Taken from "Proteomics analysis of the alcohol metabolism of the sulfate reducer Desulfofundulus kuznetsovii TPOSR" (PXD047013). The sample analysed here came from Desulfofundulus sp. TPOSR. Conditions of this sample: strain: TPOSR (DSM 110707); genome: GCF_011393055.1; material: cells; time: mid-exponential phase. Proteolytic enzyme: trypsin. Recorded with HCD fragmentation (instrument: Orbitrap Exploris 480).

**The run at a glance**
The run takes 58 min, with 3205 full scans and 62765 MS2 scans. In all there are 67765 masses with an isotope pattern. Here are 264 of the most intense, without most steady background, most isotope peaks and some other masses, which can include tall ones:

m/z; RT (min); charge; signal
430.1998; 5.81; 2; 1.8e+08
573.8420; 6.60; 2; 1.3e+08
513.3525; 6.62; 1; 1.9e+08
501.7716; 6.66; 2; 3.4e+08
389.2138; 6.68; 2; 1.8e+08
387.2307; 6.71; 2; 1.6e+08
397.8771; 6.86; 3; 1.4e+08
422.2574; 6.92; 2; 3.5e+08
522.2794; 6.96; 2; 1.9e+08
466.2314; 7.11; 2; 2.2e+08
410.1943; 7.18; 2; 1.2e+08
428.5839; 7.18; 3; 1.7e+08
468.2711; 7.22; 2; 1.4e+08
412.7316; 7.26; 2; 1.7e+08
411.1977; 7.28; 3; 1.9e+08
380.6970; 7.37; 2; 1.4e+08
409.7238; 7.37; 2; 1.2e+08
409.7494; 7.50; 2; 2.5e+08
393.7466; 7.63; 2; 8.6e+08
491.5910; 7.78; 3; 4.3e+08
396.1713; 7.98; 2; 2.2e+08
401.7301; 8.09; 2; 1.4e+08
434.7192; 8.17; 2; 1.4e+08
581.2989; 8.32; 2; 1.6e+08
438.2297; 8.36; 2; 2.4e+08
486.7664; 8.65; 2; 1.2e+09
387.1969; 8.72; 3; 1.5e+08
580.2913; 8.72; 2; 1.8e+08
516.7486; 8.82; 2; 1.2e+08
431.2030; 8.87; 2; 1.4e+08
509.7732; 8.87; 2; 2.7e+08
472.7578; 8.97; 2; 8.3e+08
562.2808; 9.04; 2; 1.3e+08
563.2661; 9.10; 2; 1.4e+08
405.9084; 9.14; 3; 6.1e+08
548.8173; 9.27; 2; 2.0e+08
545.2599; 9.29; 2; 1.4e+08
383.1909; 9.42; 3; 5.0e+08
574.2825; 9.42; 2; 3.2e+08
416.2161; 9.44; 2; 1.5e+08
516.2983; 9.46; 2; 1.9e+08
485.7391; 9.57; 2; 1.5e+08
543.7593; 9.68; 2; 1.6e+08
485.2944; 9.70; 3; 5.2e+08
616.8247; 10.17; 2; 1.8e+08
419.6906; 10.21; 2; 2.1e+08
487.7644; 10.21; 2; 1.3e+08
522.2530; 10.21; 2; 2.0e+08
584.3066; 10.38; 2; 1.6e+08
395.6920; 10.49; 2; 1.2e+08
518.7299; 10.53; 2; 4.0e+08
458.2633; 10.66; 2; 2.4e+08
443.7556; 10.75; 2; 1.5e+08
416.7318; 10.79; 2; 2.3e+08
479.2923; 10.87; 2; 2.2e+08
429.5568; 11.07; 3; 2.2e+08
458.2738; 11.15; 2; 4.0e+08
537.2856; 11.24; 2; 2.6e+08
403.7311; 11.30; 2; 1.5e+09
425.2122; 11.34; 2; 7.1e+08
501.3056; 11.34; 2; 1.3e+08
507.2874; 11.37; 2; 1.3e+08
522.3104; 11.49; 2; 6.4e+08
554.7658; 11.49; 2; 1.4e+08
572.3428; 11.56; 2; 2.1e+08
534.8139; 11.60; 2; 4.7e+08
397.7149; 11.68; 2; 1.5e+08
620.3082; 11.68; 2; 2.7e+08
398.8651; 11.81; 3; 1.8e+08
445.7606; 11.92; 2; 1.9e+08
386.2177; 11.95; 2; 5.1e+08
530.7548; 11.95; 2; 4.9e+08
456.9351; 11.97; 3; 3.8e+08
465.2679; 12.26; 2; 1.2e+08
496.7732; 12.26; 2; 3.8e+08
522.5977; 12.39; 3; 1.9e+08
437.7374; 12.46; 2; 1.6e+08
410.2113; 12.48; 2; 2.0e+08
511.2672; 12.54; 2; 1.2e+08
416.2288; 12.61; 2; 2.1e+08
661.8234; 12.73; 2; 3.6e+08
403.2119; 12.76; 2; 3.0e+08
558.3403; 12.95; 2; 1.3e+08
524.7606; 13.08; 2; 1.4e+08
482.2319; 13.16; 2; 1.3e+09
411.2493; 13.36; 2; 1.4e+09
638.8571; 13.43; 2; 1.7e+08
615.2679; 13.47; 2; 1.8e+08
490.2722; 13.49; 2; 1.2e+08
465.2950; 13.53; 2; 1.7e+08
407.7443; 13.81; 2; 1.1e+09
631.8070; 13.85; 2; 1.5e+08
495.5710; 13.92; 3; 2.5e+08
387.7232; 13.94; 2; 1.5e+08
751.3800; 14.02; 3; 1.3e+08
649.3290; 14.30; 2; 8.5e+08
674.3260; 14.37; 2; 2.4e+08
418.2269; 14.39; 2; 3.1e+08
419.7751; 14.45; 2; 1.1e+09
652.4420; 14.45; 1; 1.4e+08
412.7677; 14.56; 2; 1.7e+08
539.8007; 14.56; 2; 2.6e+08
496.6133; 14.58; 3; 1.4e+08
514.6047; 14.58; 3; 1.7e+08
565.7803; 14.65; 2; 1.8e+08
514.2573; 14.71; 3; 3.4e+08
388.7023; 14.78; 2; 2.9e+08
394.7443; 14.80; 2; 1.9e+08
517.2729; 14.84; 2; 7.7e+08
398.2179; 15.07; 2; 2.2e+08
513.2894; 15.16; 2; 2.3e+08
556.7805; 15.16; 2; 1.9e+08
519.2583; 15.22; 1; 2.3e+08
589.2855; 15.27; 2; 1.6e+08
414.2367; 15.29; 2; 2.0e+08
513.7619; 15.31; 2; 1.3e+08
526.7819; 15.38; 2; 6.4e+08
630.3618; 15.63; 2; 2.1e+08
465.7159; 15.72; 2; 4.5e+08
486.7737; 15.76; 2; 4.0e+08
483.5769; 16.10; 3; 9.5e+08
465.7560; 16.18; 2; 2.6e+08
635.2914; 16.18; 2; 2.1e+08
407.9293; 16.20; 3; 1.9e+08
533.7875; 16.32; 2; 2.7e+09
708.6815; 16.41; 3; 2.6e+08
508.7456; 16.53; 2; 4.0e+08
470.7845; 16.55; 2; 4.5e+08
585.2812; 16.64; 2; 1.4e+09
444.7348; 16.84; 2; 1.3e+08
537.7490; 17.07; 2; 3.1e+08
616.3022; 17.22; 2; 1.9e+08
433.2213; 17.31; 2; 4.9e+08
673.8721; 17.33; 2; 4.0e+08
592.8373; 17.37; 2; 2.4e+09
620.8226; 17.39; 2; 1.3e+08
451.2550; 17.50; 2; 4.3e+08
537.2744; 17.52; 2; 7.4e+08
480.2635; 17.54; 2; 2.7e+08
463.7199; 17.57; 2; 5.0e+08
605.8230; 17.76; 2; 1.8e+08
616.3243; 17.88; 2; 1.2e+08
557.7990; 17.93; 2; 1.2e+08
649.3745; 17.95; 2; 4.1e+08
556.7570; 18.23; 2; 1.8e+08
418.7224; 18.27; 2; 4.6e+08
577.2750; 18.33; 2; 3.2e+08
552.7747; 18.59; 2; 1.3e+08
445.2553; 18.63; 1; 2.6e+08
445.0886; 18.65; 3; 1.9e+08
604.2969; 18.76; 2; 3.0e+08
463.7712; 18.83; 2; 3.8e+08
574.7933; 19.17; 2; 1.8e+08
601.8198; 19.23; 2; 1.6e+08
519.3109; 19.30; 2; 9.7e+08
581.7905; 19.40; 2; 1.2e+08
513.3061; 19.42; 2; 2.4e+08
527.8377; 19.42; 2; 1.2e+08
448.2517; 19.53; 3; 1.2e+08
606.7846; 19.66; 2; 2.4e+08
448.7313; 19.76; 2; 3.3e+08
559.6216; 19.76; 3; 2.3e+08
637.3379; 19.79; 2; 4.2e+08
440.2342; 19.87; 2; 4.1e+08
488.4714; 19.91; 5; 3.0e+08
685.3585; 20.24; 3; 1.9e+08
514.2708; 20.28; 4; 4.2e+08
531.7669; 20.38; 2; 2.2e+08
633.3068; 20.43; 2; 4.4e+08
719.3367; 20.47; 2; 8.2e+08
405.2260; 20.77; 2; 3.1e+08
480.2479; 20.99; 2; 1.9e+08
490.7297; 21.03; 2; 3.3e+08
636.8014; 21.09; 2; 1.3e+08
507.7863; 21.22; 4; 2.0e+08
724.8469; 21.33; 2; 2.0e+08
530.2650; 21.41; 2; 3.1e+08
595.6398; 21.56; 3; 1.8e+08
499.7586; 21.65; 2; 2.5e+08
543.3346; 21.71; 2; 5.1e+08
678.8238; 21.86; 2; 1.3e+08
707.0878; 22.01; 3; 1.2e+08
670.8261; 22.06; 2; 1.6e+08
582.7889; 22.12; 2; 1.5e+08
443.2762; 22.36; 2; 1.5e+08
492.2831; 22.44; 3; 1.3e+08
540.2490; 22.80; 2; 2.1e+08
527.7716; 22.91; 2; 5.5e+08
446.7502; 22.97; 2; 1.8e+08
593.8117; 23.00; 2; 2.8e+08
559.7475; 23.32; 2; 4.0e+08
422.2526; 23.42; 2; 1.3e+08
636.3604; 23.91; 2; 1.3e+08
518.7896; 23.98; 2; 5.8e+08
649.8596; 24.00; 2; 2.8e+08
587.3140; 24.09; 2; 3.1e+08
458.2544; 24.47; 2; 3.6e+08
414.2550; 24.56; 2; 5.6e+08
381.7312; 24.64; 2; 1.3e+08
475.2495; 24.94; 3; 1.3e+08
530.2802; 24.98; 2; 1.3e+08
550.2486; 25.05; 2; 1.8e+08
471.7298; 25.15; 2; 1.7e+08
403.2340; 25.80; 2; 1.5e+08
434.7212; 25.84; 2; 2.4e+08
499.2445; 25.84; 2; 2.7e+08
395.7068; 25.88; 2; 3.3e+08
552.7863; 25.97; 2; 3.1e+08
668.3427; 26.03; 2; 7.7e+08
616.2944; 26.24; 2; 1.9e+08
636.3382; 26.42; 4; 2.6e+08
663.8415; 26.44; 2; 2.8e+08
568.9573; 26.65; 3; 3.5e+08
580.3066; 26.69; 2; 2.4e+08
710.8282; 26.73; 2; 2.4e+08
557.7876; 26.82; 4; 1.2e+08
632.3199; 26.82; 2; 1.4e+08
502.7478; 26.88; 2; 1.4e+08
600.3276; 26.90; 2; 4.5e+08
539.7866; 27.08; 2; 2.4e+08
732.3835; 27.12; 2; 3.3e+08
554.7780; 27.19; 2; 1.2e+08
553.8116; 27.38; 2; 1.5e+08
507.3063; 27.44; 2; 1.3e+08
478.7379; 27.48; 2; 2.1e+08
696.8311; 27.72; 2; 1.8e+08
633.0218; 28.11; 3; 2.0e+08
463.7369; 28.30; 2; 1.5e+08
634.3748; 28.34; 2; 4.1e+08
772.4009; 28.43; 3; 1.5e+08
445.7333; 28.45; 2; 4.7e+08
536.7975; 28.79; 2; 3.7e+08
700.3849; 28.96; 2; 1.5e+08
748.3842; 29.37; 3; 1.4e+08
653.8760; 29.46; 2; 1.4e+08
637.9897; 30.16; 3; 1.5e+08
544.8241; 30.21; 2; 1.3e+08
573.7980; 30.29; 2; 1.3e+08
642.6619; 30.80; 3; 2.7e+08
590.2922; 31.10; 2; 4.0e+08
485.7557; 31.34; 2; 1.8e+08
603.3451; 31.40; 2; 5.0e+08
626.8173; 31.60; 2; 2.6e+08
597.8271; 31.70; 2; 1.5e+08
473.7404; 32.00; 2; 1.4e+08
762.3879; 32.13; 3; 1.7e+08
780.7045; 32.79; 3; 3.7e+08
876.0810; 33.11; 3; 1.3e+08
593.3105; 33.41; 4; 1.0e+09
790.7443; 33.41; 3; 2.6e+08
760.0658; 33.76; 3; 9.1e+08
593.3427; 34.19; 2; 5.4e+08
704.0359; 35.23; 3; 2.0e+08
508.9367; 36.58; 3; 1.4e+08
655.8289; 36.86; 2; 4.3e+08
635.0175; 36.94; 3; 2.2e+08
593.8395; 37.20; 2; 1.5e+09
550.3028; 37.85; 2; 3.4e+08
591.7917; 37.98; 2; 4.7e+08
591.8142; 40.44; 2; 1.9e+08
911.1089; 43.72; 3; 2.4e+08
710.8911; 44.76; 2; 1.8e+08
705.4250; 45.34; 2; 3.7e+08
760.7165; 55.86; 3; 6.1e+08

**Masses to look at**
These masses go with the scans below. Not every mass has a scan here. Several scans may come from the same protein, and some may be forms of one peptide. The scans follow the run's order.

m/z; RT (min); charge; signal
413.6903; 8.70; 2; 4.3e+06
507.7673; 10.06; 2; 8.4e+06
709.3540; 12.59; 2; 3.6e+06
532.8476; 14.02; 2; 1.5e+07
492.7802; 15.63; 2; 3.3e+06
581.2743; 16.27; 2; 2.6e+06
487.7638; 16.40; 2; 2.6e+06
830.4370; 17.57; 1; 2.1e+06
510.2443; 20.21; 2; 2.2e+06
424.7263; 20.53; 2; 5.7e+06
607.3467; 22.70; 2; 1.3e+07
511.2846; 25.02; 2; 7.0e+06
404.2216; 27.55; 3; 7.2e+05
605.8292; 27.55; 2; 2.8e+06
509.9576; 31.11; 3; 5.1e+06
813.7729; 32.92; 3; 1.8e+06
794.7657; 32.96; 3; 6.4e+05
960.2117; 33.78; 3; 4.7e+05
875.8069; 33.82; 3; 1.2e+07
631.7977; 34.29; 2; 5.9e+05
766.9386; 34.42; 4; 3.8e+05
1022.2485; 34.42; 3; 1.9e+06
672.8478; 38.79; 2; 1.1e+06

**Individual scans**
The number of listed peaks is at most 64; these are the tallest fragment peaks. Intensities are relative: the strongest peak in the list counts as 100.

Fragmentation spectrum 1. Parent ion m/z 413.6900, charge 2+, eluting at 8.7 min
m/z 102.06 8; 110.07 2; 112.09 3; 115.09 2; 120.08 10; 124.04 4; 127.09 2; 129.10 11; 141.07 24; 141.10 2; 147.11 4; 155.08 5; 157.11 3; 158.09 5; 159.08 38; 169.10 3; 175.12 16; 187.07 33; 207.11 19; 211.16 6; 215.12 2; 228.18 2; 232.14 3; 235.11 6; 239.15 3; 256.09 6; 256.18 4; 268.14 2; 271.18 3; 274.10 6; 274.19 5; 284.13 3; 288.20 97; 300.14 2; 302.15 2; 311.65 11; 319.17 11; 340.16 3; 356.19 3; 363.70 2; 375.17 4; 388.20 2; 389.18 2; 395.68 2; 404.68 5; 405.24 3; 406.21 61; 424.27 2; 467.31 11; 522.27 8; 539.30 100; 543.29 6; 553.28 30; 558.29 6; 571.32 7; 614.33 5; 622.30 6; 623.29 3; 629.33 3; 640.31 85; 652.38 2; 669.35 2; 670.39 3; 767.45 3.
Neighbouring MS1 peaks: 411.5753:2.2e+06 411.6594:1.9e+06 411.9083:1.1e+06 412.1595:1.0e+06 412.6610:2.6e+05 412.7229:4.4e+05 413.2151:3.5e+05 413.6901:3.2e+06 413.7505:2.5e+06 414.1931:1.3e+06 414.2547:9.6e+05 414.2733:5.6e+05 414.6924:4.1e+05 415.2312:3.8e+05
Peptide: GESFSSGR
Chance of being right: 0.99
From: DUF4350 domain-containing protein (SAMN02745219_00205, A0A1M6AN28, Desulfofundulus thermosubterraneus)
What each peak is:
175.12  y1
232.14  y2
319.17  y3
406.21  y4
553.28  y5
640.31  y6
187.07  b2
274.10  b3
157.11  y1-18
158.09  y1-17
215.12  y2-17
302.15  y3-17
388.20  y4-18
389.18  y4-17
268.14  y5-18^2
622.30  y6-18
623.29  y6-17
311.65  y6-18^2
256.09  b3-18
159.08  a2
404.68  precursor-18^2
207.11  int(SF-28)
235.11  int(SF)
102.06  imm(E)
112.09  imm(R-17)
120.08  imm(F)

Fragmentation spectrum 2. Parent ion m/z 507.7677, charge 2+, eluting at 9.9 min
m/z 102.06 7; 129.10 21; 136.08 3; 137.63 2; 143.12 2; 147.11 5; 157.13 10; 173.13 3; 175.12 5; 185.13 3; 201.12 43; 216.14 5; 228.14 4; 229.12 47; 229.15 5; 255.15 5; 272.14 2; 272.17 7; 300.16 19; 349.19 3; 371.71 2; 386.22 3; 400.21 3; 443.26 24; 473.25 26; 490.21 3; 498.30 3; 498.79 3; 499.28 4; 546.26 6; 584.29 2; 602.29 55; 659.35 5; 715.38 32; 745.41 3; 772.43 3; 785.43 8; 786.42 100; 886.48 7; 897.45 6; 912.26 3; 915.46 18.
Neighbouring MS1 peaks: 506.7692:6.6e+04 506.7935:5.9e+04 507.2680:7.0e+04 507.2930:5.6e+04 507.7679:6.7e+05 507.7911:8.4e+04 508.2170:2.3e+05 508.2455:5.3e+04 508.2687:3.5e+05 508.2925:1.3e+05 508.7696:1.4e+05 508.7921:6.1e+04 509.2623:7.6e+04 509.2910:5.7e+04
Peptide: VEAIESNPR
Chance of being right: 0.99
From: Flagellar motor switch protein FliM (SAMN02745219_01558, A0A1M6FUS6, Desulfofundulus thermosubterraneus)
What each peak is:
175.12  y1
272.17  y2
386.22  y3
473.25  y4
602.29  y5
715.38  y6
786.42  y7
915.46  y8
229.12  b2
300.16  b3
255.15  y2-17
584.29  y5-18
897.45  y8-18
201.12  a2
157.13  int(AI-28)
185.13  int(AI)
102.06  imm(E)

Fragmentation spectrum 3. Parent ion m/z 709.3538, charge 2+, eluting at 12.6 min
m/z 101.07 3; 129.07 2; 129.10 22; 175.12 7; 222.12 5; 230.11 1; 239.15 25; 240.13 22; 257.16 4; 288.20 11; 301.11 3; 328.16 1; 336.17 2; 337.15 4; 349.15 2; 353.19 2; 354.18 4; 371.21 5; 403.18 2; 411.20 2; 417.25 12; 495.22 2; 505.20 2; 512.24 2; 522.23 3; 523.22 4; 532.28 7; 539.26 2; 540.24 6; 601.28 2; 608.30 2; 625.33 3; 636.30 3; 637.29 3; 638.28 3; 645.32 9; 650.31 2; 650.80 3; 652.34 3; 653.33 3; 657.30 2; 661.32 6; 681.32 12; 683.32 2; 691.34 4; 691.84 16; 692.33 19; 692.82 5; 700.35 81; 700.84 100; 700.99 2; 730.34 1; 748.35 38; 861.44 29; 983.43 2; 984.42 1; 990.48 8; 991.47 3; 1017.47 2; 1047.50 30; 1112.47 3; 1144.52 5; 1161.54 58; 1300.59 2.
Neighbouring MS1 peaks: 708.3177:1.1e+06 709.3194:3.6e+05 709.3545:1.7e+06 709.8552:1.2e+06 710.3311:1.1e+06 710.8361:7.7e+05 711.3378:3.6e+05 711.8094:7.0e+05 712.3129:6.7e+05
Peptide: QKNGEISEDELR
Chance of being right: 0.99
From: Ribosome-recycling factor (frr, A0A1M6B384, Desulfofundulus thermosubterraneus)
What each peak is:
175.12  y1
288.20  y2
417.25  y3
532.28  y4
661.32  y5
748.35  y6
861.44  y7
990.48  y8
1047.50  y9
1161.54  y10
645.32  y11^2
257.16  b2
371.21  b3
730.34  y6-18
1144.52  y10-17
239.15  b2-18
240.13  b2-17
353.19  b3-18
354.18  b3-17
411.20  b4-17
539.26  b5-18
540.24  b5-17
653.33  b6-17
984.42  b9-17
101.07  a1
700.35  precursor-18^2
700.84  precursor-17^2
301.11  int(NGE)

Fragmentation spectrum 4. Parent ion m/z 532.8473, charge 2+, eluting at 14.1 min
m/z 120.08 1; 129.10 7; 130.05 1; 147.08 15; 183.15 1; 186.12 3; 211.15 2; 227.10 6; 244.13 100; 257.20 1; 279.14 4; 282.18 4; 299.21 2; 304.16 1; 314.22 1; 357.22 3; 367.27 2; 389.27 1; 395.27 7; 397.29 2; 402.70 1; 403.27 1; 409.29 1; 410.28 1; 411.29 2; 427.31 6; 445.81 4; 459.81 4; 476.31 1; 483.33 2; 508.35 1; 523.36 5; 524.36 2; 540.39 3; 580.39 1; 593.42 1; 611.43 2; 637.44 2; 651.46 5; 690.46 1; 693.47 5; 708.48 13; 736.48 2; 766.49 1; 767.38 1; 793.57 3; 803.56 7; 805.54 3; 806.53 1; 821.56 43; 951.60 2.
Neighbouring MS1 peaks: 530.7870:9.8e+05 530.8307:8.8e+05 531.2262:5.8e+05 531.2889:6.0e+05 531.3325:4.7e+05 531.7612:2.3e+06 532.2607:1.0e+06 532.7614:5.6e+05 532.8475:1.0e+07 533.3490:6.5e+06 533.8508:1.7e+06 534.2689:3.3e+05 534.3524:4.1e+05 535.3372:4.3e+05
Peptide: IGKKPIALPQ
Chance of being right: 0.99
From: Large ribosomal subunit protein uL6 (rplF, A0A1M6G997, Desulfofundulus thermosubterraneus)
What each peak is:
147.08  y1
244.13  y2
357.22  y3
766.49  y7
951.60  y9
476.31  y9^2
299.21  b3
427.31  b4
524.36  b5
637.44  b6
708.48  b7
821.56  b8
411.29  b8^2
459.81  b9^2
130.05  y1-17
227.10  y2-17
282.18  b3-17
409.29  b4-18
690.46  b7-18
803.56  b8-18
793.57  a8
183.15  int(PI-28)
186.12  int(GK)
211.15  int(PI)
257.20  int(KK)
314.22  int(GKK)
395.27  int(PIAL)

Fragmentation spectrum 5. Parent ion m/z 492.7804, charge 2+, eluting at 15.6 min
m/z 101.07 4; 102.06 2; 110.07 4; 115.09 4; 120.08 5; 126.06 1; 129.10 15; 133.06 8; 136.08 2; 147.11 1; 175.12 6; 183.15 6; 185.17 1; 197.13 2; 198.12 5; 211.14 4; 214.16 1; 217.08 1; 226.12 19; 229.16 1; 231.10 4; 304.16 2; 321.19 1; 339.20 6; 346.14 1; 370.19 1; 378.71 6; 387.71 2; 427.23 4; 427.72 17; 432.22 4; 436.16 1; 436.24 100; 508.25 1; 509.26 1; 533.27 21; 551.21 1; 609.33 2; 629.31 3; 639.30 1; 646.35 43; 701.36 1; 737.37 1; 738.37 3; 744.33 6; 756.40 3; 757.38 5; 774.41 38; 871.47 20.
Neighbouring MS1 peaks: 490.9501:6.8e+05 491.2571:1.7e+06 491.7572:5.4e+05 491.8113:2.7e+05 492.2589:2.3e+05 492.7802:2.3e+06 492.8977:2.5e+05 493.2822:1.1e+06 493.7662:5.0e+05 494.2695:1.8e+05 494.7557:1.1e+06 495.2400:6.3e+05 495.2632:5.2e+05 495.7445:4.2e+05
Peptide: IPQLTQER
Chance of being right: 0.99
From: Ribosome-recycling factor (frr, A0A1M6B384, Desulfofundulus thermosubterraneus)
What each peak is:
175.12  y1
304.16  y2
432.22  y3
533.27  y4
646.35  y5
774.41  y6
387.71  y6^2
871.47  y7
436.24  y7^2
211.14  b2
339.20  b3
756.40  y6-18
757.38  y6-17
378.71  y6-18^2
427.23  y7-18^2
427.72  y7-17^2
321.19  b3-18
183.15  a2
198.12  int(PQ-28)
226.12  int(PQ)
101.07  imm(Q)
102.06  imm(E)

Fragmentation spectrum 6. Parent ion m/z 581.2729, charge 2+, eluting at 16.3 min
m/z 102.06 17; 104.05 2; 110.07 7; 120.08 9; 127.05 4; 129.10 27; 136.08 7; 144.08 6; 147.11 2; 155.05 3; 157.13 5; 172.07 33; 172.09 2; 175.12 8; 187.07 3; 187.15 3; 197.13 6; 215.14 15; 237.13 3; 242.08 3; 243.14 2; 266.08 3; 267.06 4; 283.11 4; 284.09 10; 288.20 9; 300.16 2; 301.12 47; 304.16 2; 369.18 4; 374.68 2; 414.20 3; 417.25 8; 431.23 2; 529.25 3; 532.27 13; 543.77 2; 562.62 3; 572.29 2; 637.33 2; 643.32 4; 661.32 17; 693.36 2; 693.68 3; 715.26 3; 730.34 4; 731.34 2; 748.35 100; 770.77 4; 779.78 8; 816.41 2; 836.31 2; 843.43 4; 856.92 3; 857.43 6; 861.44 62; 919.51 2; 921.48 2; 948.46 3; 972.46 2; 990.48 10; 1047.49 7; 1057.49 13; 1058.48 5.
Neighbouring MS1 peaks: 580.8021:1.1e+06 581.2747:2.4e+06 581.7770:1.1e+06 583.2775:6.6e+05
Against scan 3, the neutral mass is about 256.16 Da lighter. Shared peaks include that scan's y2, y3, y4, y5, y6, y7, y8 and y9.
Peptide: NGEISEDELR
Chance of being right: 0.90
From: Ribosome-recycling factor (frr, A0A1M6B384, Desulfofundulus thermosubterraneus)
What each peak is:
175.12  y1
288.20  y2
417.25  y3
532.27  y4
661.32  y5
748.35  y6
374.68  y6^2
861.44  y7
431.23  y7^2
990.48  y8
1047.49  y9
172.07  b2
301.12  b3
414.20  b4
730.34  y6-18
843.43  y7-18
155.05  b2-17
283.11  b3-18
284.09  b3-17
144.08  a2
187.07  int(GE)
215.14  int(EI-28)
243.14  int(EI)
300.16  int(GEI)
102.06  imm(E)

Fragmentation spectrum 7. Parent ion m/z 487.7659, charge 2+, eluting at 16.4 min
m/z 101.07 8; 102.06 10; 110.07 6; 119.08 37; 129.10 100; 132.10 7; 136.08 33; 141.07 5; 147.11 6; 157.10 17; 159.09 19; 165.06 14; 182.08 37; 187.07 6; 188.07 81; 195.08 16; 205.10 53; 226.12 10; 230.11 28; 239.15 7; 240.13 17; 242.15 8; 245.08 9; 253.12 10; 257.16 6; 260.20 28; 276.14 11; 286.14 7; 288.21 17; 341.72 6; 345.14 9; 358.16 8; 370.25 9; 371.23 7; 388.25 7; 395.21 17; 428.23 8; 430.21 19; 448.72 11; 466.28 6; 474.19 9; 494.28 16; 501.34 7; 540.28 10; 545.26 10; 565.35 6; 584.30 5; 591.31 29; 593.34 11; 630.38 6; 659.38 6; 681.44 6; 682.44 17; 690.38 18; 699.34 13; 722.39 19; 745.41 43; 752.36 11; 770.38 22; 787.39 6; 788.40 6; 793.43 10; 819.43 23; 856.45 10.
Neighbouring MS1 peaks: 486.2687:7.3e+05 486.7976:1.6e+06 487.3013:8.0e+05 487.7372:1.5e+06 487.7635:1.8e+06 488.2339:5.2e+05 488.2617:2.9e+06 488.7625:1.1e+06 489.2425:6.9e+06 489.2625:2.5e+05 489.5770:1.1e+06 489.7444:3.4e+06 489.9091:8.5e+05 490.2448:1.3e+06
Peptide: TQDEIQKL
Chance of being right: 0.99
From: Ribosome-recycling factor (frr, A0A1M6B384, Desulfofundulus thermosubterraneus)
What each peak is:
132.10  y1
260.20  y2
388.25  y3
501.34  y4
630.38  y5
745.41  y6
230.11  b2
345.14  b3
474.19  b4
370.25  y3-18
371.23  y3-17
856.45  y7-17
428.23  y7-18^2
101.07  imm(Q)
102.06  imm(E)

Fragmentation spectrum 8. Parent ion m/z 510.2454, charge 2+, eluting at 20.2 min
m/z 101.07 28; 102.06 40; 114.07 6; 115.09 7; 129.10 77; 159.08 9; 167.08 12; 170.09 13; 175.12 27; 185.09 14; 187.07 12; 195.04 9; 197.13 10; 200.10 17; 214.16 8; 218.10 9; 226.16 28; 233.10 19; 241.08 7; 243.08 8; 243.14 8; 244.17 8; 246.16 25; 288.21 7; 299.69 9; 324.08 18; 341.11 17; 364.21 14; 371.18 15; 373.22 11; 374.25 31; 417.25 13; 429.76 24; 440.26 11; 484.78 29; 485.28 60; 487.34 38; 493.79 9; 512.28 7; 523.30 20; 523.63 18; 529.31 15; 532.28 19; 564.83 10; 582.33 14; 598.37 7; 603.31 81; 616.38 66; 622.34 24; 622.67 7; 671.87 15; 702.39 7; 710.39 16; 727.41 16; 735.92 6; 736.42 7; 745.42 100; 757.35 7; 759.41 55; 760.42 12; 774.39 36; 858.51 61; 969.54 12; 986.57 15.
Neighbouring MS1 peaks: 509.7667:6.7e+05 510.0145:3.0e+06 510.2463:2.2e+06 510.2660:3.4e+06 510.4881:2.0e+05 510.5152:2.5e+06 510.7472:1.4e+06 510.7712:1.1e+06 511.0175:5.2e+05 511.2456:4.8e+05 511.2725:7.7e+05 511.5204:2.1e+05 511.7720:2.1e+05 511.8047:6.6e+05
Peptide: EMGVADELR
Chance of being right: 0.99
From: Type I-A CRISPR-associated protein Cas4/Csa1 (cas4a, A0A6N7IM04, Desulfofundulus thermobenzoicus)
What each peak is:
175.12  y1
288.21  y2
417.25  y3
532.28  y4
603.31  y5
702.39  y6
759.41  y7
243.08  b2-18
102.06  a1
233.10  a2

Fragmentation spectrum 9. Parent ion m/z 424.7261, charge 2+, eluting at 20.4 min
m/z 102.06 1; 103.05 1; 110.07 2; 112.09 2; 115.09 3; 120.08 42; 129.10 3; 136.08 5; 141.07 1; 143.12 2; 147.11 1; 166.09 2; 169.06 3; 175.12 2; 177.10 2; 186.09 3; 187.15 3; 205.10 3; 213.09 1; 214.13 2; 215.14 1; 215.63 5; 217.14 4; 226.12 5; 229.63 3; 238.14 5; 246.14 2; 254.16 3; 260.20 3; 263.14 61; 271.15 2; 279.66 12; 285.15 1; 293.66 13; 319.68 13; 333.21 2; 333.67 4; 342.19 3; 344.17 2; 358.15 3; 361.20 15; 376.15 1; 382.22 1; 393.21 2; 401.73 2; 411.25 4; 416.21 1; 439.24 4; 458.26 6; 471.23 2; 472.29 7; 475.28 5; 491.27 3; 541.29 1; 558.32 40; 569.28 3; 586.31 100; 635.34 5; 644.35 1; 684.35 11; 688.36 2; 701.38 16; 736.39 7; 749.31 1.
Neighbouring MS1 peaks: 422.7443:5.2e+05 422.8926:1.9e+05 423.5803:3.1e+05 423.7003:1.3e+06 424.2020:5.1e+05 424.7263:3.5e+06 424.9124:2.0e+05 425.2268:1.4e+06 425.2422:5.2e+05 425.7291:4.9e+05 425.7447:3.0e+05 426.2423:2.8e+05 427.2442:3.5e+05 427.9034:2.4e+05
Peptide: FGRPQPF
Chance of being right: 0.98
From: Type I-A CRISPR-associated protein Cas4/Csa1 (cas4a, A0A6N7IM04, Desulfofundulus thermobenzoicus)
What each peak is:
166.09  y1
263.14  y2
644.35  y5
701.38  y6
205.10  b2
361.20  b3
458.26  b4
229.63  b4^2
586.31  b5
293.66  b5^2
342.19  b6^2
471.23  y4-17
684.35  y6-17
344.17  b3-17
569.28  b5-17
285.15  b5-17^2
333.67  b6-17^2
177.10  a2
333.21  a3
558.32  a5
416.21  precursor-17^2
214.13  int(GR)
226.12  int(PQ)
254.16  int(RP)
382.22  int(RPQ)
439.24  int(GRPQ)
112.09  imm(R-17)
120.08  imm(F)

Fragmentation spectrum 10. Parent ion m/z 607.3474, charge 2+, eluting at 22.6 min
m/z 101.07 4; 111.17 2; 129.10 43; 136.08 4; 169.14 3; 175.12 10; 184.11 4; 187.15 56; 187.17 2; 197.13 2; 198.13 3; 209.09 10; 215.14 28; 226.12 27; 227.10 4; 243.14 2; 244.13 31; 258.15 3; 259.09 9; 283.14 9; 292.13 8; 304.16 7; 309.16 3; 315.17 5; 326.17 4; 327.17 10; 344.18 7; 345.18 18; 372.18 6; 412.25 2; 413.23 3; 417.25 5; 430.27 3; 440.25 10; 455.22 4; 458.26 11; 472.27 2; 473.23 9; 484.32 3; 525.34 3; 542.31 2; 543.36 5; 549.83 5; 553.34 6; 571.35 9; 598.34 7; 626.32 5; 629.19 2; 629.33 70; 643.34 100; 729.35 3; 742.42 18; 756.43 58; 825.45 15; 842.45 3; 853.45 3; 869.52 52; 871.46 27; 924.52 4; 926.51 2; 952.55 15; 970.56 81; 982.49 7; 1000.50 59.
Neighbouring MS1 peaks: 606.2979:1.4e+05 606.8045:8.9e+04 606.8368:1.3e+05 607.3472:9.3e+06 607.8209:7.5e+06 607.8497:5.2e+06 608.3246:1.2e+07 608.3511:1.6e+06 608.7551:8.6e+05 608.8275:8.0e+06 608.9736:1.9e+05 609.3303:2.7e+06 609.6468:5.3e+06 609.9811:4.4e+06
Peptide: DKTILPEIER
Chance of being right: 0.99
From: Ribosome-recycling factor (frr, A0A1M6B384, Desulfofundulus thermosubterraneus)
What each peak is:
175.12  y1
304.16  y2
417.25  y3
643.34  y5
756.43  y6
869.52  y7
970.56  y8
549.83  y9^2
244.13  b2
345.18  b3
458.26  b4
571.35  b5
626.32  y5-17
952.55  y8-18
226.12  b2-18
227.10  b2-17
327.17  b3-18
440.25  b4-18
553.34  b5-18
430.27  a4
598.34  precursor-18^2
187.15  int(TI-28)
197.13  int(TI-18)
215.14  int(TI)
243.14  int(EI)
372.18  int(EIE)

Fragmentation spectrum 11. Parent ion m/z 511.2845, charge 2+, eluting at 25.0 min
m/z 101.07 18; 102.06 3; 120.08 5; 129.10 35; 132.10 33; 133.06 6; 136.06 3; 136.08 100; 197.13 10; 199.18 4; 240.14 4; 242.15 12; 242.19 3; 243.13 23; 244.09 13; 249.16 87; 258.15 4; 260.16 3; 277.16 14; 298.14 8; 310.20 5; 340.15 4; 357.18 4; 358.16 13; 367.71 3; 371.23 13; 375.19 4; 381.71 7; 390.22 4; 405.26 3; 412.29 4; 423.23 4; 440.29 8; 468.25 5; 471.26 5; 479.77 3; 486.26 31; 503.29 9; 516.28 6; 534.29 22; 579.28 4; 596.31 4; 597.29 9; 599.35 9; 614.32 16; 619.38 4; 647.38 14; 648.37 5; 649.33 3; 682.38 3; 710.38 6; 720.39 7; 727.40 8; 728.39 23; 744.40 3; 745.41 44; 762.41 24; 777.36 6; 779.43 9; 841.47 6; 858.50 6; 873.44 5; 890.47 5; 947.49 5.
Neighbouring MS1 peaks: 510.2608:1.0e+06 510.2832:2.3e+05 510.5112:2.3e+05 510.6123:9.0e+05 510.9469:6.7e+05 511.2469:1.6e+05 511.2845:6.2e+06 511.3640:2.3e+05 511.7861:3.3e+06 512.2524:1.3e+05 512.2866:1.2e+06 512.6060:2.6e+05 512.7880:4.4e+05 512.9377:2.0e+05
Peptide: YIKEIDQL
Chance of being right: 0.99
From: Ribosome-recycling factor (frr, A0A1M6B384, Desulfofundulus thermosubterraneus)
What each peak is:
132.10  y1
260.16  y2
375.19  y3
745.41  y6
858.50  y7
277.16  b2
405.26  b3
534.29  b4
647.38  b5
762.41  b6
381.71  b6^2
890.47  b7
242.15  y2-18
243.13  y2-17
357.18  y3-18
358.16  y3-17
471.26  y4-17
727.40  y6-18
728.39  y6-17
841.47  y7-17
516.28  b4-18
744.40  b6-18
873.44  b7-17
249.16  a2
619.38  a5
240.14  int(KE-18)
242.19  int(IK)
244.09  int(DQ)
258.15  int(KE)
371.23  int(IKE)
486.26  int(KEID)
101.07  imm(Q)
102.06  imm(E)
136.08  imm(Y)

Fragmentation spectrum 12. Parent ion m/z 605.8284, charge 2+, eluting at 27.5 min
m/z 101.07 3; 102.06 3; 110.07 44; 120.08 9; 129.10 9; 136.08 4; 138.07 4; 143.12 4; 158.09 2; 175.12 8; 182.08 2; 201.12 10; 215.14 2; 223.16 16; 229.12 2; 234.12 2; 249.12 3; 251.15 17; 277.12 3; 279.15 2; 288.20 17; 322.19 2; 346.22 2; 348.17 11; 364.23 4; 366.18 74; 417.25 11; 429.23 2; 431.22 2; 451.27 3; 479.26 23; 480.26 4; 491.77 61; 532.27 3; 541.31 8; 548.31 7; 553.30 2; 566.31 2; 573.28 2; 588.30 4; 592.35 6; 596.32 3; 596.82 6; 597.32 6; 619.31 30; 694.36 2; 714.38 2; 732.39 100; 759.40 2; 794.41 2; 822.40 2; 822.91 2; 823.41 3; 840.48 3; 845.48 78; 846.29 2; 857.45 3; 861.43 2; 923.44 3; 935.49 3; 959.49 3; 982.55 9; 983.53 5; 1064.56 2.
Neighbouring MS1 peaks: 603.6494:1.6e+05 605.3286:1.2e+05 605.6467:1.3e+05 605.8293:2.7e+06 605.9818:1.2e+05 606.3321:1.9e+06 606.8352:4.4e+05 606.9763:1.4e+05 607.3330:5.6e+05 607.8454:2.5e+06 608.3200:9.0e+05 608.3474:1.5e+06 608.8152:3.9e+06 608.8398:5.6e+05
Peptide: DLHIISDELR
Chance of being right: 0.99
From: Type I-A CRISPR-associated protein Cas4/Csa1 (cas4a, A0A6N7IM04, Desulfofundulus thermobenzoicus)
What each peak is:
175.12  y1
288.20  y2
417.25  y3
532.27  y4
619.31  y5
732.39  y6
845.48  y7
982.55  y8
491.77  y8^2
548.31  y9^2
229.12  b2
366.18  b3
479.26  b4
592.35  b5
794.41  b7
158.09  y1-17
714.38  y6-18
348.17  b3-18
201.12  a2
451.27  a4
596.82  precursor-18^2
597.32  precursor-17^2
223.16  int(LH-28)
251.15  int(LH)
364.23  int(LHI)
102.06  imm(E)
110.07  imm(H)

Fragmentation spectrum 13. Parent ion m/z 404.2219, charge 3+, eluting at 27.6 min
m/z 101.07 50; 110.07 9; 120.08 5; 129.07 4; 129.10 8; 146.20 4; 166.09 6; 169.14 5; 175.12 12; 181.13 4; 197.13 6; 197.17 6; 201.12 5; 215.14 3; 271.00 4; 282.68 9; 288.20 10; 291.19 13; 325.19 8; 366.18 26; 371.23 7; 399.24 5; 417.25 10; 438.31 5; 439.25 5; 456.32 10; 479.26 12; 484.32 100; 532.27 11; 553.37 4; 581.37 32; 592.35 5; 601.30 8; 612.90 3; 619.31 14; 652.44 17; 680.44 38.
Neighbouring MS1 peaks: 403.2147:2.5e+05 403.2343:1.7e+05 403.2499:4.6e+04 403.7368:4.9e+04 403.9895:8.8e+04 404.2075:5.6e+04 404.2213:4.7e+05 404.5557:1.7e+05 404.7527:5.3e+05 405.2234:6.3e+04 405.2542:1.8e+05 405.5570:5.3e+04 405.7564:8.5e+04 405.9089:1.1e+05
Same neutral mass as scan 12, in a different charge state and at about the same time. The peaks in common include that scan's b3, b4, b5, y1, y2, y3, y4 and y5.
Peptide: DLHIISDELR
Chance of being right: 0.99
From: Type I-A CRISPR-associated protein Cas4/Csa1 (cas4a, A0A6N7IM04, Desulfofundulus thermobenzoicus)
What each peak is:
175.12  y1
288.20  y2
417.25  y3
532.27  y4
619.31  y5
366.18  b3
479.26  b4
592.35  b5
399.24  y3-18
601.30  y5-18
201.12  a2
110.07  imm(H)

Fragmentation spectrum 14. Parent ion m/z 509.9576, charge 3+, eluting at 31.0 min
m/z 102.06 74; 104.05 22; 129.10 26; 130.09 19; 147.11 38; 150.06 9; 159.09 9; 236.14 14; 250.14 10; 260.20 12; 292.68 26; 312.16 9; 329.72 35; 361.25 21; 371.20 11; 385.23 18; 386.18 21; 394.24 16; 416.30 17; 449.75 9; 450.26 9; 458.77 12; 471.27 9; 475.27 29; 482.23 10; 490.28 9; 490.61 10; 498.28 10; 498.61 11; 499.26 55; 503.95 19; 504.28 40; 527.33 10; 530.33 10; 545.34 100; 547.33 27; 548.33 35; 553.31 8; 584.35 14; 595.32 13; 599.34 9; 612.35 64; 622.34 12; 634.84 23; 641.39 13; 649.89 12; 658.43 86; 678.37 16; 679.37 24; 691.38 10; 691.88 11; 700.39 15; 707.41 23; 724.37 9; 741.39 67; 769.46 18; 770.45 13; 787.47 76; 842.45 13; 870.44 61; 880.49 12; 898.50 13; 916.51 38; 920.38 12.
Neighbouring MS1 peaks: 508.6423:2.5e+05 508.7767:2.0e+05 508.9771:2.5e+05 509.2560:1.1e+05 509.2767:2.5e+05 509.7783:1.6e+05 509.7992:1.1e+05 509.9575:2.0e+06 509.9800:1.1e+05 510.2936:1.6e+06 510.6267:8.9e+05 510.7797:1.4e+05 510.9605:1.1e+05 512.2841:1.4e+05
Peptide: GVDVQIEGNTVRIK
Chance of being right: 0.80
Alternative assignments: something unlisted [0.20]
From: Large ribosomal subunit protein uL6 (rplF, A0A1M6G997, Desulfofundulus thermosubterraneus), if the peptide is right
What each peak is:
147.11  y1
260.20  y2
416.30  y3
787.47  y7
394.24  y7^2
916.51  y8
458.77  y8^2
371.20  b4
612.35  b6
741.39  b7
634.84  b12^2
691.38  b13^2
130.09  y1-17
769.46  y7-18
770.45  y7-17
385.23  y7-18^2
898.50  y8-18
449.75  y8-18^2
450.26  y8-17^2
482.23  b5-17
595.32  b6-17
129.10  a2
503.95  precursor-18^3
504.28  precursor-17^3
471.27  int(NTVR)
102.06  imm(E)
691.88  b13^2 13C

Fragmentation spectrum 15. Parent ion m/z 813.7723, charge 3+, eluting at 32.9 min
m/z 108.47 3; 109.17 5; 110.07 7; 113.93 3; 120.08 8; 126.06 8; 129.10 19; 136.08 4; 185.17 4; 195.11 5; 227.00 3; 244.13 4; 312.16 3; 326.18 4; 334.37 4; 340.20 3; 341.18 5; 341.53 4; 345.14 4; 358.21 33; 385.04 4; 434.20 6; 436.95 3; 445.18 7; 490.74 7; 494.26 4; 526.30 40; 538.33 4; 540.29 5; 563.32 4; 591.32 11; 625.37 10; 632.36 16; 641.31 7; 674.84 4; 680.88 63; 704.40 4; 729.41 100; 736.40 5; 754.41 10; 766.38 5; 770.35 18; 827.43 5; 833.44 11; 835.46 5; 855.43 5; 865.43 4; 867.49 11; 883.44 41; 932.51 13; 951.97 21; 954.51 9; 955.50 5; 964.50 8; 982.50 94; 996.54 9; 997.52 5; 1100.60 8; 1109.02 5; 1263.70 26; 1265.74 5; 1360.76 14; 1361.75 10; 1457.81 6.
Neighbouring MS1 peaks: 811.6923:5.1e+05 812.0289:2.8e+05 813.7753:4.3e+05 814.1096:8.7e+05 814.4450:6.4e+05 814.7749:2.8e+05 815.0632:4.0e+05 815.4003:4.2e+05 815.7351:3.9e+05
Peptide: GYSHPVEIVPPPGLEIEVPAPNK
Chance of being right: 0.99
From: Large ribosomal subunit protein uL6 (rplF, A0A1M6G997, Desulfofundulus thermosubterraneus)
What each peak is:
358.21  y3
526.30  y5
625.37  y6
754.41  y7
867.49  y8
996.54  y9
1263.70  y12
632.36  y12^2
1360.76  y13
680.88  y13^2
1457.81  y14
729.41  y14^2
445.18  b4
641.31  b6
770.35  b7
883.44  b8
982.50  b9
540.29  b10^2
129.10  y1-18
244.13  y2-17
340.20  y3-18
341.18  y3-17
736.40  y7-18
964.50  b9-18
855.43  a8
954.51  a9
195.11  int(PP)
494.26  int(PPGLE)
591.32  int(PPPGLE)
110.07  imm(H)
136.08  imm(Y)

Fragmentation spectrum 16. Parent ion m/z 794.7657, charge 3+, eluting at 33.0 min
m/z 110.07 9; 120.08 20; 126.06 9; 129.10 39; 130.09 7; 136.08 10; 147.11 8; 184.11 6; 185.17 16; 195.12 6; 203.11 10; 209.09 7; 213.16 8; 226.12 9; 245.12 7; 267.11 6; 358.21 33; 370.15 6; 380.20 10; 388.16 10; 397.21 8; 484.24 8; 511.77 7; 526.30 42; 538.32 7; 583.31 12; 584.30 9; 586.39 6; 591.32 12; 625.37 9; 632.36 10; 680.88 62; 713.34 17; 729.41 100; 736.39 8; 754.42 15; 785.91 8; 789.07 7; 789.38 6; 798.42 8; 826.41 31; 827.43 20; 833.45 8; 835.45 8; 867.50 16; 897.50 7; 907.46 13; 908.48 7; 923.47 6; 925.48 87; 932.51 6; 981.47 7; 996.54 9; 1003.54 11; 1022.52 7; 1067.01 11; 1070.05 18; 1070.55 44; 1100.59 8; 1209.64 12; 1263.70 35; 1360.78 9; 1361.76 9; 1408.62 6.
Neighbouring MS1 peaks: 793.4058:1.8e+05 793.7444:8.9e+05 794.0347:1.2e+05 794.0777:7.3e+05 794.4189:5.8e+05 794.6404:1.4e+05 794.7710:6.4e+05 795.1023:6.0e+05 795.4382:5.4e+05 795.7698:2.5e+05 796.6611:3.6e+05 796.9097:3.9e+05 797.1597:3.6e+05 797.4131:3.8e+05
Against scan 15, this peptide measures about 57.02 Da lighter. Recurring here: that scan's y6, y7, y8, y9, y12, y12^2, y13^2 and y14^2. Moved by the same mass, divided by the ion's charge: scan 15's b4 to 388.16 (b3 here), b7 to 713.34 (b6 here), b8 to 826.41 (b7 here), b9 to 925.48 (b8 here), b10^2 to 511.77 (b9^2 here).
Peptide: YSHPVEIVPPPGLEIEVPAPNK
Chance of being right: 0.99
From: Large ribosomal subunit protein uL6 (rplF, A0A1M6G997, Desulfofundulus thermosubterraneus)
What each peak is:
147.11  y1
358.21  y3
526.30  y5
625.37  y6
754.42  y7
867.50  y8
996.54  y9
1263.70  y12
632.36  y12^2
680.88  y13^2
729.41  y14^2
388.16  b3
713.34  b6
826.41  b7
925.48  b8
1022.52  b9
511.77  b9^2
129.10  y1-18
130.09  y1-17
736.39  y7-18
370.15  b3-18
907.46  b8-18
798.42  a7
185.17  int(IV-28)
195.12  int(PP)
213.16  int(IV)
380.20  int(PAPN)
397.21  int(PGLE)
538.32  int(PVEIV)
591.32  int(PPPGLE)
110.07  imm(H)
136.08  imm(Y)

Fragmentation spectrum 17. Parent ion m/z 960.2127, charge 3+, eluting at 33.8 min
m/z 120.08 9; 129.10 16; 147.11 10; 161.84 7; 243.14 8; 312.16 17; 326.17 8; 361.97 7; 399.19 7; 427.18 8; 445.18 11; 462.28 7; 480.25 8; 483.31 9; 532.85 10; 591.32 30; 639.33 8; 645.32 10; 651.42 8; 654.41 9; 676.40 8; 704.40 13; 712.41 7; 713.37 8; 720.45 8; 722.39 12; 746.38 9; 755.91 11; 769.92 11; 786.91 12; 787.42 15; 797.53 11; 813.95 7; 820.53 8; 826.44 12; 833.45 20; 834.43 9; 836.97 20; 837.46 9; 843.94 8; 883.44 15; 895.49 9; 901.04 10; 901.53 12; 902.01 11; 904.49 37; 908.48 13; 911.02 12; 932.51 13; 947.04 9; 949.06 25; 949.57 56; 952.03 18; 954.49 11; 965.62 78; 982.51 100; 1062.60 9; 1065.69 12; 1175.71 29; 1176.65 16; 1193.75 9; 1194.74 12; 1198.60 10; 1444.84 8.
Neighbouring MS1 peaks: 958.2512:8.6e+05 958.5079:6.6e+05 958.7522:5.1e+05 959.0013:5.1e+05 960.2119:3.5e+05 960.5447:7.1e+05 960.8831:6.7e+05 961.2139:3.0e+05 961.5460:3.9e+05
Compared with scan 15, this peptide measures about 439.32 Da heavier. Shared peaks include that scan's b4, b8 and b9. Moved by the same mass, divided by the ion's charge: that scan's y3 to 797.53 (y7 here), y5 to 965.62 (y9 here), y7 to 1193.75 (y11 here), y14^2 to 949.06 (y18^2 here).
Peptide: GYSHPVEIVPPPGLEIEVPAPNKIVVK
Chance of being right: 0.90
From: Large ribosomal subunit protein uL6 (rplF, A0A1M6G997, Desulfofundulus thermosubterraneus)
What each peak is:
147.11  y1
797.53  y7
965.62  y9
483.31  y9^2
532.85  y10^2
1193.75  y11
949.06  y18^2
445.18  b4
883.44  b8
982.51  b9
722.39  b14^2
786.91  b15^2
129.10  y1-18
1175.71  y11-18
427.18  b4-18
834.43  b16-18^2
326.17  int(PVE)
591.32  int(PPPGLE)
651.42  int(PNKIVV)
787.42  b15^2 13C
949.57  y18^2 13C

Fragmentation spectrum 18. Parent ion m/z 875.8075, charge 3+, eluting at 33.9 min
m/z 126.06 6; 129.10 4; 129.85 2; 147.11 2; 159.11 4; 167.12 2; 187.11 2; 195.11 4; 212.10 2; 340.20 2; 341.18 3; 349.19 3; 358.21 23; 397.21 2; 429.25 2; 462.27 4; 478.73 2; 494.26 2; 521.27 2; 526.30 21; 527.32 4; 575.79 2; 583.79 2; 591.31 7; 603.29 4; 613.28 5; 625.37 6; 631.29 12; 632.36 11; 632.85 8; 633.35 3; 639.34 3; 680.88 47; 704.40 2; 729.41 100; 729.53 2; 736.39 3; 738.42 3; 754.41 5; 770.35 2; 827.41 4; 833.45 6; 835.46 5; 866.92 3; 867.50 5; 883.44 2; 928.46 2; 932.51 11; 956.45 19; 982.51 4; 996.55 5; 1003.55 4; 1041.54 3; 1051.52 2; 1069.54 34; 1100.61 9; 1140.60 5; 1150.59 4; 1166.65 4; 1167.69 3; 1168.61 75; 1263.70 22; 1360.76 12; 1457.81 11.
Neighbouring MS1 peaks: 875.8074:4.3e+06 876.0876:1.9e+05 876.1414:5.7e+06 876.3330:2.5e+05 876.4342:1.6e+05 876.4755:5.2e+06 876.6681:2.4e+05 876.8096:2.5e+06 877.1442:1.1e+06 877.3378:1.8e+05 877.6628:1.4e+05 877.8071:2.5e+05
Compared with scan 15, the neutral mass is about 186.11 Da heavier. Shared peaks include that scan's y7, y8, y12, y12^2, y13, y13^2, y14 and y14^2. Moved by the same mass: scan 15's b4 to 631.29 (b6 here), b6 to 827.41 (b8 here), b7 to 956.45 (b9 here), b8 to 1069.54 (b10 here), b9 to 1168.61 (b11 here).
Peptide: SVGYSHPVEIVPPPGLEIEVPAPNK
Chance of being right: 0.99
From: Large ribosomal subunit protein uL6 (rplF, A0A1M6G997, Desulfofundulus thermosubterraneus)
What each peak is:
147.11  y1
358.21  y3
429.25  y4
526.30  y5
625.37  y6
754.41  y7
867.50  y8
1166.65  y11
1263.70  y12
632.36  y12^2
1360.76  y13
680.88  y13^2
1457.81  y14
729.41  y14^2
187.11  b2
631.29  b6
827.41  b8
956.45  b9
478.73  b9^2
1069.54  b10
1168.61  b11
129.10  y1-18
340.20  y3-18
341.18  y3-17
613.28  b6-18
1051.52  b10-18
1150.59  b11-18
159.11  a2
603.29  a6
928.46  a9
1041.54  a10
1140.60  a11
167.12  int(PP-28)
195.11  int(PP)
212.10  int(PN)
349.19  int(PPPG)
397.21  int(PGLE)
462.27  int(PPPGL)
494.26  int(PPGLE)
591.31  int(PPPGLE)
639.34  int(PGLEIE)

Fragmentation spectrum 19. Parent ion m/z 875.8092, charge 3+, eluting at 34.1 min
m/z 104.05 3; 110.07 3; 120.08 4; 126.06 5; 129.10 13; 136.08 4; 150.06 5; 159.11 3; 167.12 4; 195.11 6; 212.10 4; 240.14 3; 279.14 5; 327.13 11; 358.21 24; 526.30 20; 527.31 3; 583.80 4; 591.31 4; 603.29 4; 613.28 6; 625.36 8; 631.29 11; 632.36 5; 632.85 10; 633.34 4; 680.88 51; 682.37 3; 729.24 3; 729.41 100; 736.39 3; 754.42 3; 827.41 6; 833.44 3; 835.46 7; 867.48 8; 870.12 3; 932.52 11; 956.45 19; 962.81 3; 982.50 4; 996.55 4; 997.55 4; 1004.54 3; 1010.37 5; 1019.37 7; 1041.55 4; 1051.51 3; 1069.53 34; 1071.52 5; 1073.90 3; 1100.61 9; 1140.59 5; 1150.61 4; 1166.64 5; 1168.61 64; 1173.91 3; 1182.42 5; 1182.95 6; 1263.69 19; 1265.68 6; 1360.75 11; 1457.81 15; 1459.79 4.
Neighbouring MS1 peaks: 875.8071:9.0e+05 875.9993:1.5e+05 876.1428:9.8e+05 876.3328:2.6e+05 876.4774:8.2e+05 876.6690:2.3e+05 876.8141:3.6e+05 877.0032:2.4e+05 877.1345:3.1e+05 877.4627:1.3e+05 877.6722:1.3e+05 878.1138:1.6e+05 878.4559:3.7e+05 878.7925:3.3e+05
Same precursor as scan 18 and at about the same time. Recurring here: scan 18's y8, y11, y12, y12^2, y13, y13^2, y14 and y14^2.
Peptide: SVGYSHPVEIVPPPGLEIEVPAPNK
Chance of being right: 0.99
From: Large ribosomal subunit protein uL6 (rplF, A0A1M6G997, Desulfofundulus thermosubterraneus)
What each peak is:
358.21  y3
526.30  y5
625.36  y6
754.42  y7
867.48  y8
996.55  y9
1166.64  y11
1263.69  y12
632.36  y12^2
1360.75  y13
680.88  y13^2
1457.81  y14
729.41  y14^2
631.29  b6
827.41  b8
956.45  b9
1069.53  b10
1168.61  b11
1265.68  b12
633.34  b12^2
1459.79  b14
129.10  y1-18
736.39  y7-18
613.28  b6-18
1051.51  b10-18
1150.61  b11-18
1041.55  b20-18^2
159.11  a2
603.29  a6
870.12  precursor-17^3
167.12  int(PP-28)
195.11  int(PP)
212.10  int(PN)
110.07  imm(H)
136.08  imm(Y)
997.55  y9 13C

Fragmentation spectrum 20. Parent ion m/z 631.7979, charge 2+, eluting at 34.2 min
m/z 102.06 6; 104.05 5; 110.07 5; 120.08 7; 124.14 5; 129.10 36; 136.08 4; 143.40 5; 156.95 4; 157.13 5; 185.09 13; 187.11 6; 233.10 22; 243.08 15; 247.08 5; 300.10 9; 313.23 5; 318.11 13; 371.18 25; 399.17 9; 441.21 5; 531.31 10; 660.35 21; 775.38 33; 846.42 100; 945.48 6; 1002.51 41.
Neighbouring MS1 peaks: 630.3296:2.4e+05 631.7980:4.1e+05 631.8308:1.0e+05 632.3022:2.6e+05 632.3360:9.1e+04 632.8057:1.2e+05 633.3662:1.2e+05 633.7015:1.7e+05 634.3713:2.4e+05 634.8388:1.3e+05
Against scan 8, this peptide measures about 243.11 Da heavier. Shifted by that mass: scan 8's y2 to 531.31 (y4 here), y3 to 660.35 (y5 here), y4 to 775.38 (y6 here), y5 to 846.42 (y7 here), y6 to 945.48 (y8 here).
Peptide: EMGVADELRGW
Chance of being right: 0.99
From: Type I-A CRISPR-associated protein Cas4/Csa1 (cas4a, A0A6N7IM04, Desulfofundulus thermobenzoicus)
What each peak is:
531.31  y4
660.35  y5
775.38  y6
846.42  y7
945.48  y8
1002.51  y9
318.11  b3
243.08  b2-18
300.10  b3-18
399.17  b4-18
102.06  a1
233.10  a2
104.05  imm(M)

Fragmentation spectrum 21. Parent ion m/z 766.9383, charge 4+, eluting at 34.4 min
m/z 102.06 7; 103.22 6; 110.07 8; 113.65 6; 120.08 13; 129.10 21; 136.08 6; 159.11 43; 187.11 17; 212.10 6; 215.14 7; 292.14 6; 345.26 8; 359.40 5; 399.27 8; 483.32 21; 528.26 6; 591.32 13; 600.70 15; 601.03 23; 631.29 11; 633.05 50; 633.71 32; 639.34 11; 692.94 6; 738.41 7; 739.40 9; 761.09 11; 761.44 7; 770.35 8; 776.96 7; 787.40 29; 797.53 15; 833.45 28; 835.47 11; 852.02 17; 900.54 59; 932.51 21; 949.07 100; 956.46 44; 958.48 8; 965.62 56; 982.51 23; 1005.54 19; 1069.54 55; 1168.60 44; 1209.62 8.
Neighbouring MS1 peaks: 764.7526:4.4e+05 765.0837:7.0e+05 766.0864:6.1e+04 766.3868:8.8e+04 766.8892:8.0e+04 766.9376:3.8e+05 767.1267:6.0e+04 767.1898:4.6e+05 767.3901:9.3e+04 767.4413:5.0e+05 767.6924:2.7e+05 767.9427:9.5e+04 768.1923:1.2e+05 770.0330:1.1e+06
Relative to scan 17, the neutral mass is about 186.11 Da heavier. Recurring here: that scan's y7, y9, y9^2 and y18^2. Shifted by that mass: scan 17's b4 to 631.29 (b6 here), b8 to 1069.54 (b10 here), b9 to 1168.60 (b11 here).
Peptide: SVGYSHPVEIVPPPGLEIEVPAPNKIVVK
Chance of being right: 0.90
From: Large ribosomal subunit protein uL6 (rplF, A0A1M6G997, Desulfofundulus thermosubterraneus)
What each peak is:
345.26  y3
797.53  y7
399.27  y7^2
965.62  y9
483.32  y9^2
852.02  y16^2
900.54  y17^2
600.70  y17^3
949.07  y18^2
633.05  y18^3
187.11  b2
631.29  b6
956.46  b9
1069.54  b10
1168.60  b11
129.10  y1-18
159.11  a2
212.10  int(PN)
591.32  int(PPPGLE)
639.34  int(PGLEIE)
102.06  imm(E)
110.07  imm(H)
136.08  imm(Y)
601.03  y17^3 13C

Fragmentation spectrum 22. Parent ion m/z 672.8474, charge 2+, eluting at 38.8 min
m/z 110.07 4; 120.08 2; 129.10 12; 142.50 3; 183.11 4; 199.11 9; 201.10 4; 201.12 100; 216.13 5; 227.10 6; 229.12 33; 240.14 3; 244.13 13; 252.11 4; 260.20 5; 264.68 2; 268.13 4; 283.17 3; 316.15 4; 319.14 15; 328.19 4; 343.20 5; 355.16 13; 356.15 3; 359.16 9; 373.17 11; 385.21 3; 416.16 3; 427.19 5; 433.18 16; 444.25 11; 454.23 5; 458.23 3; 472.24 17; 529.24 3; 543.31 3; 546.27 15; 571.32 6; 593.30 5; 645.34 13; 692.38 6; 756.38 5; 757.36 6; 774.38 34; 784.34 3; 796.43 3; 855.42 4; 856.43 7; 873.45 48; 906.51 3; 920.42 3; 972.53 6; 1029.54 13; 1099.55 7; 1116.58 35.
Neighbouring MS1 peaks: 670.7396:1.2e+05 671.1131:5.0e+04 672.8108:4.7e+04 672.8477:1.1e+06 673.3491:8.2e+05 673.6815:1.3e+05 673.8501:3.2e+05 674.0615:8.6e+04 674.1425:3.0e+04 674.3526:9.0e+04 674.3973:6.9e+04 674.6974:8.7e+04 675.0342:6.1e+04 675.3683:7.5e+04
Peptide: DISGVVEVINHY
Chance of being right: 0.99
From: DUF4350 domain-containing protein (SAMN02745219_00205, A0A1M6AN28, Desulfofundulus thermosubterraneus)
What each peak is:
319.14  y2
433.18  y3
546.27  y4
645.34  y5
774.38  y6
873.45  y7
972.53  y8
1029.54  y9
1116.58  y10
229.12  b2
316.15  b3
373.17  b4
472.24  b5
571.32  b6
416.16  y3-17
529.24  y4-17
756.38  y6-18
757.36  y6-17
856.43  y7-17
1099.55  y10-17
355.16  b4-18
454.23  b5-18
201.12  a2
444.25  a5
244.13  int(SGV)
252.11  int(NH)
328.19  int(VVE)
343.20  int(SGVV)
385.21  int(GVVE)
110.07  imm(H)

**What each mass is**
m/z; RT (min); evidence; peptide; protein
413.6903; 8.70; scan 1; GESFSSGR; DUF4350 domain-containing protein (A0A1M6AN28)
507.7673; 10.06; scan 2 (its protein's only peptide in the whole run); VEAIESNPR; Flagellar motor switch protein FliM (A0A1M6FUS6) (rests on one peptide)
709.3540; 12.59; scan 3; QKNGEISEDELR; frr
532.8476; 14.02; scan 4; IGKKPIALPQ; rplF
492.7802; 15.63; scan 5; IPQLTQER; frr
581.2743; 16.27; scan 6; NGEISEDELR; frr
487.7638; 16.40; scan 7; TQDEIQKL; frr
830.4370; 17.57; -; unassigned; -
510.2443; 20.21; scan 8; EMGVADELR; cas4a
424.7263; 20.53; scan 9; FGRPQPF; cas4a
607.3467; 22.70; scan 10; DKTILPEIER; frr
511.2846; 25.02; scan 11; YIKEIDQL; frr
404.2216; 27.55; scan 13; DLHIISDELR; cas4a
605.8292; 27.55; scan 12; DLHIISDELR; cas4a
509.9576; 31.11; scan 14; GVDVQIEGNTVRIK (uncertain); rplF, if the peptide is right
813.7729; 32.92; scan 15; GYSHPVEIVPPPGLEIEVPAPNK; rplF
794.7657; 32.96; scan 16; YSHPVEIVPPPGLEIEVPAPNK; rplF
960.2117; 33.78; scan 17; GYSHPVEIVPPPGLEIEVPAPNKIVVK; rplF
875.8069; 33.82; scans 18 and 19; SVGYSHPVEIVPPPGLEIEVPAPNK; rplF
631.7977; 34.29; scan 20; EMGVADELRGW; cas4a
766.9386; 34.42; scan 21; SVGYSHPVEIVPPPGLEIEVPAPNKIVVK; rplF
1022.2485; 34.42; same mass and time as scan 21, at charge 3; SVGYSHPVEIVPPPGLEIEVPAPNKIVVK; rplF
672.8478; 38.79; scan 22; DISGVVEVINHY; DUF4350 domain-containing protein (A0A1M6AN28)

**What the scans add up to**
- Scans 1 and 22: 2 peptides of DUF4350 domain-containing protein (SAMN02745219_00205, A0A1M6AN28, Desulfofundulus thermosubterraneus). These scans cover residues 137-148 and 910-917 of its 933 residues.
- Scans 3, 5, 6, 7, 10 and 11: 6 peptides of Ribosome-recycling factor (frr, A0A1M6B384, Desulfofundulus thermosubterraneus). These scans cover residues 72-81, 103-110, 144-155, 157-164 and 168-175 of its 186 residues.
- Scans 4, 15, 16, 17, 18, 19 and 21: 6 peptides of Large ribosomal subunit protein uL6 (rplF, A0A1M6G997, Desulfofundulus thermosubterraneus). These scans cover residues 4-13 and 107-135 of its 183 residues. Scan 14 may belong here too.
- Scans 8, 9, 12, 13 and 20: 4 peptides of Type I-A CRISPR-associated protein Cas4/Csa1 (cas4a, A0A6N7IM04, Desulfofundulus thermobenzoicus). These scans cover residues 22-32, 217-223 and 263-272 of its 309 residues.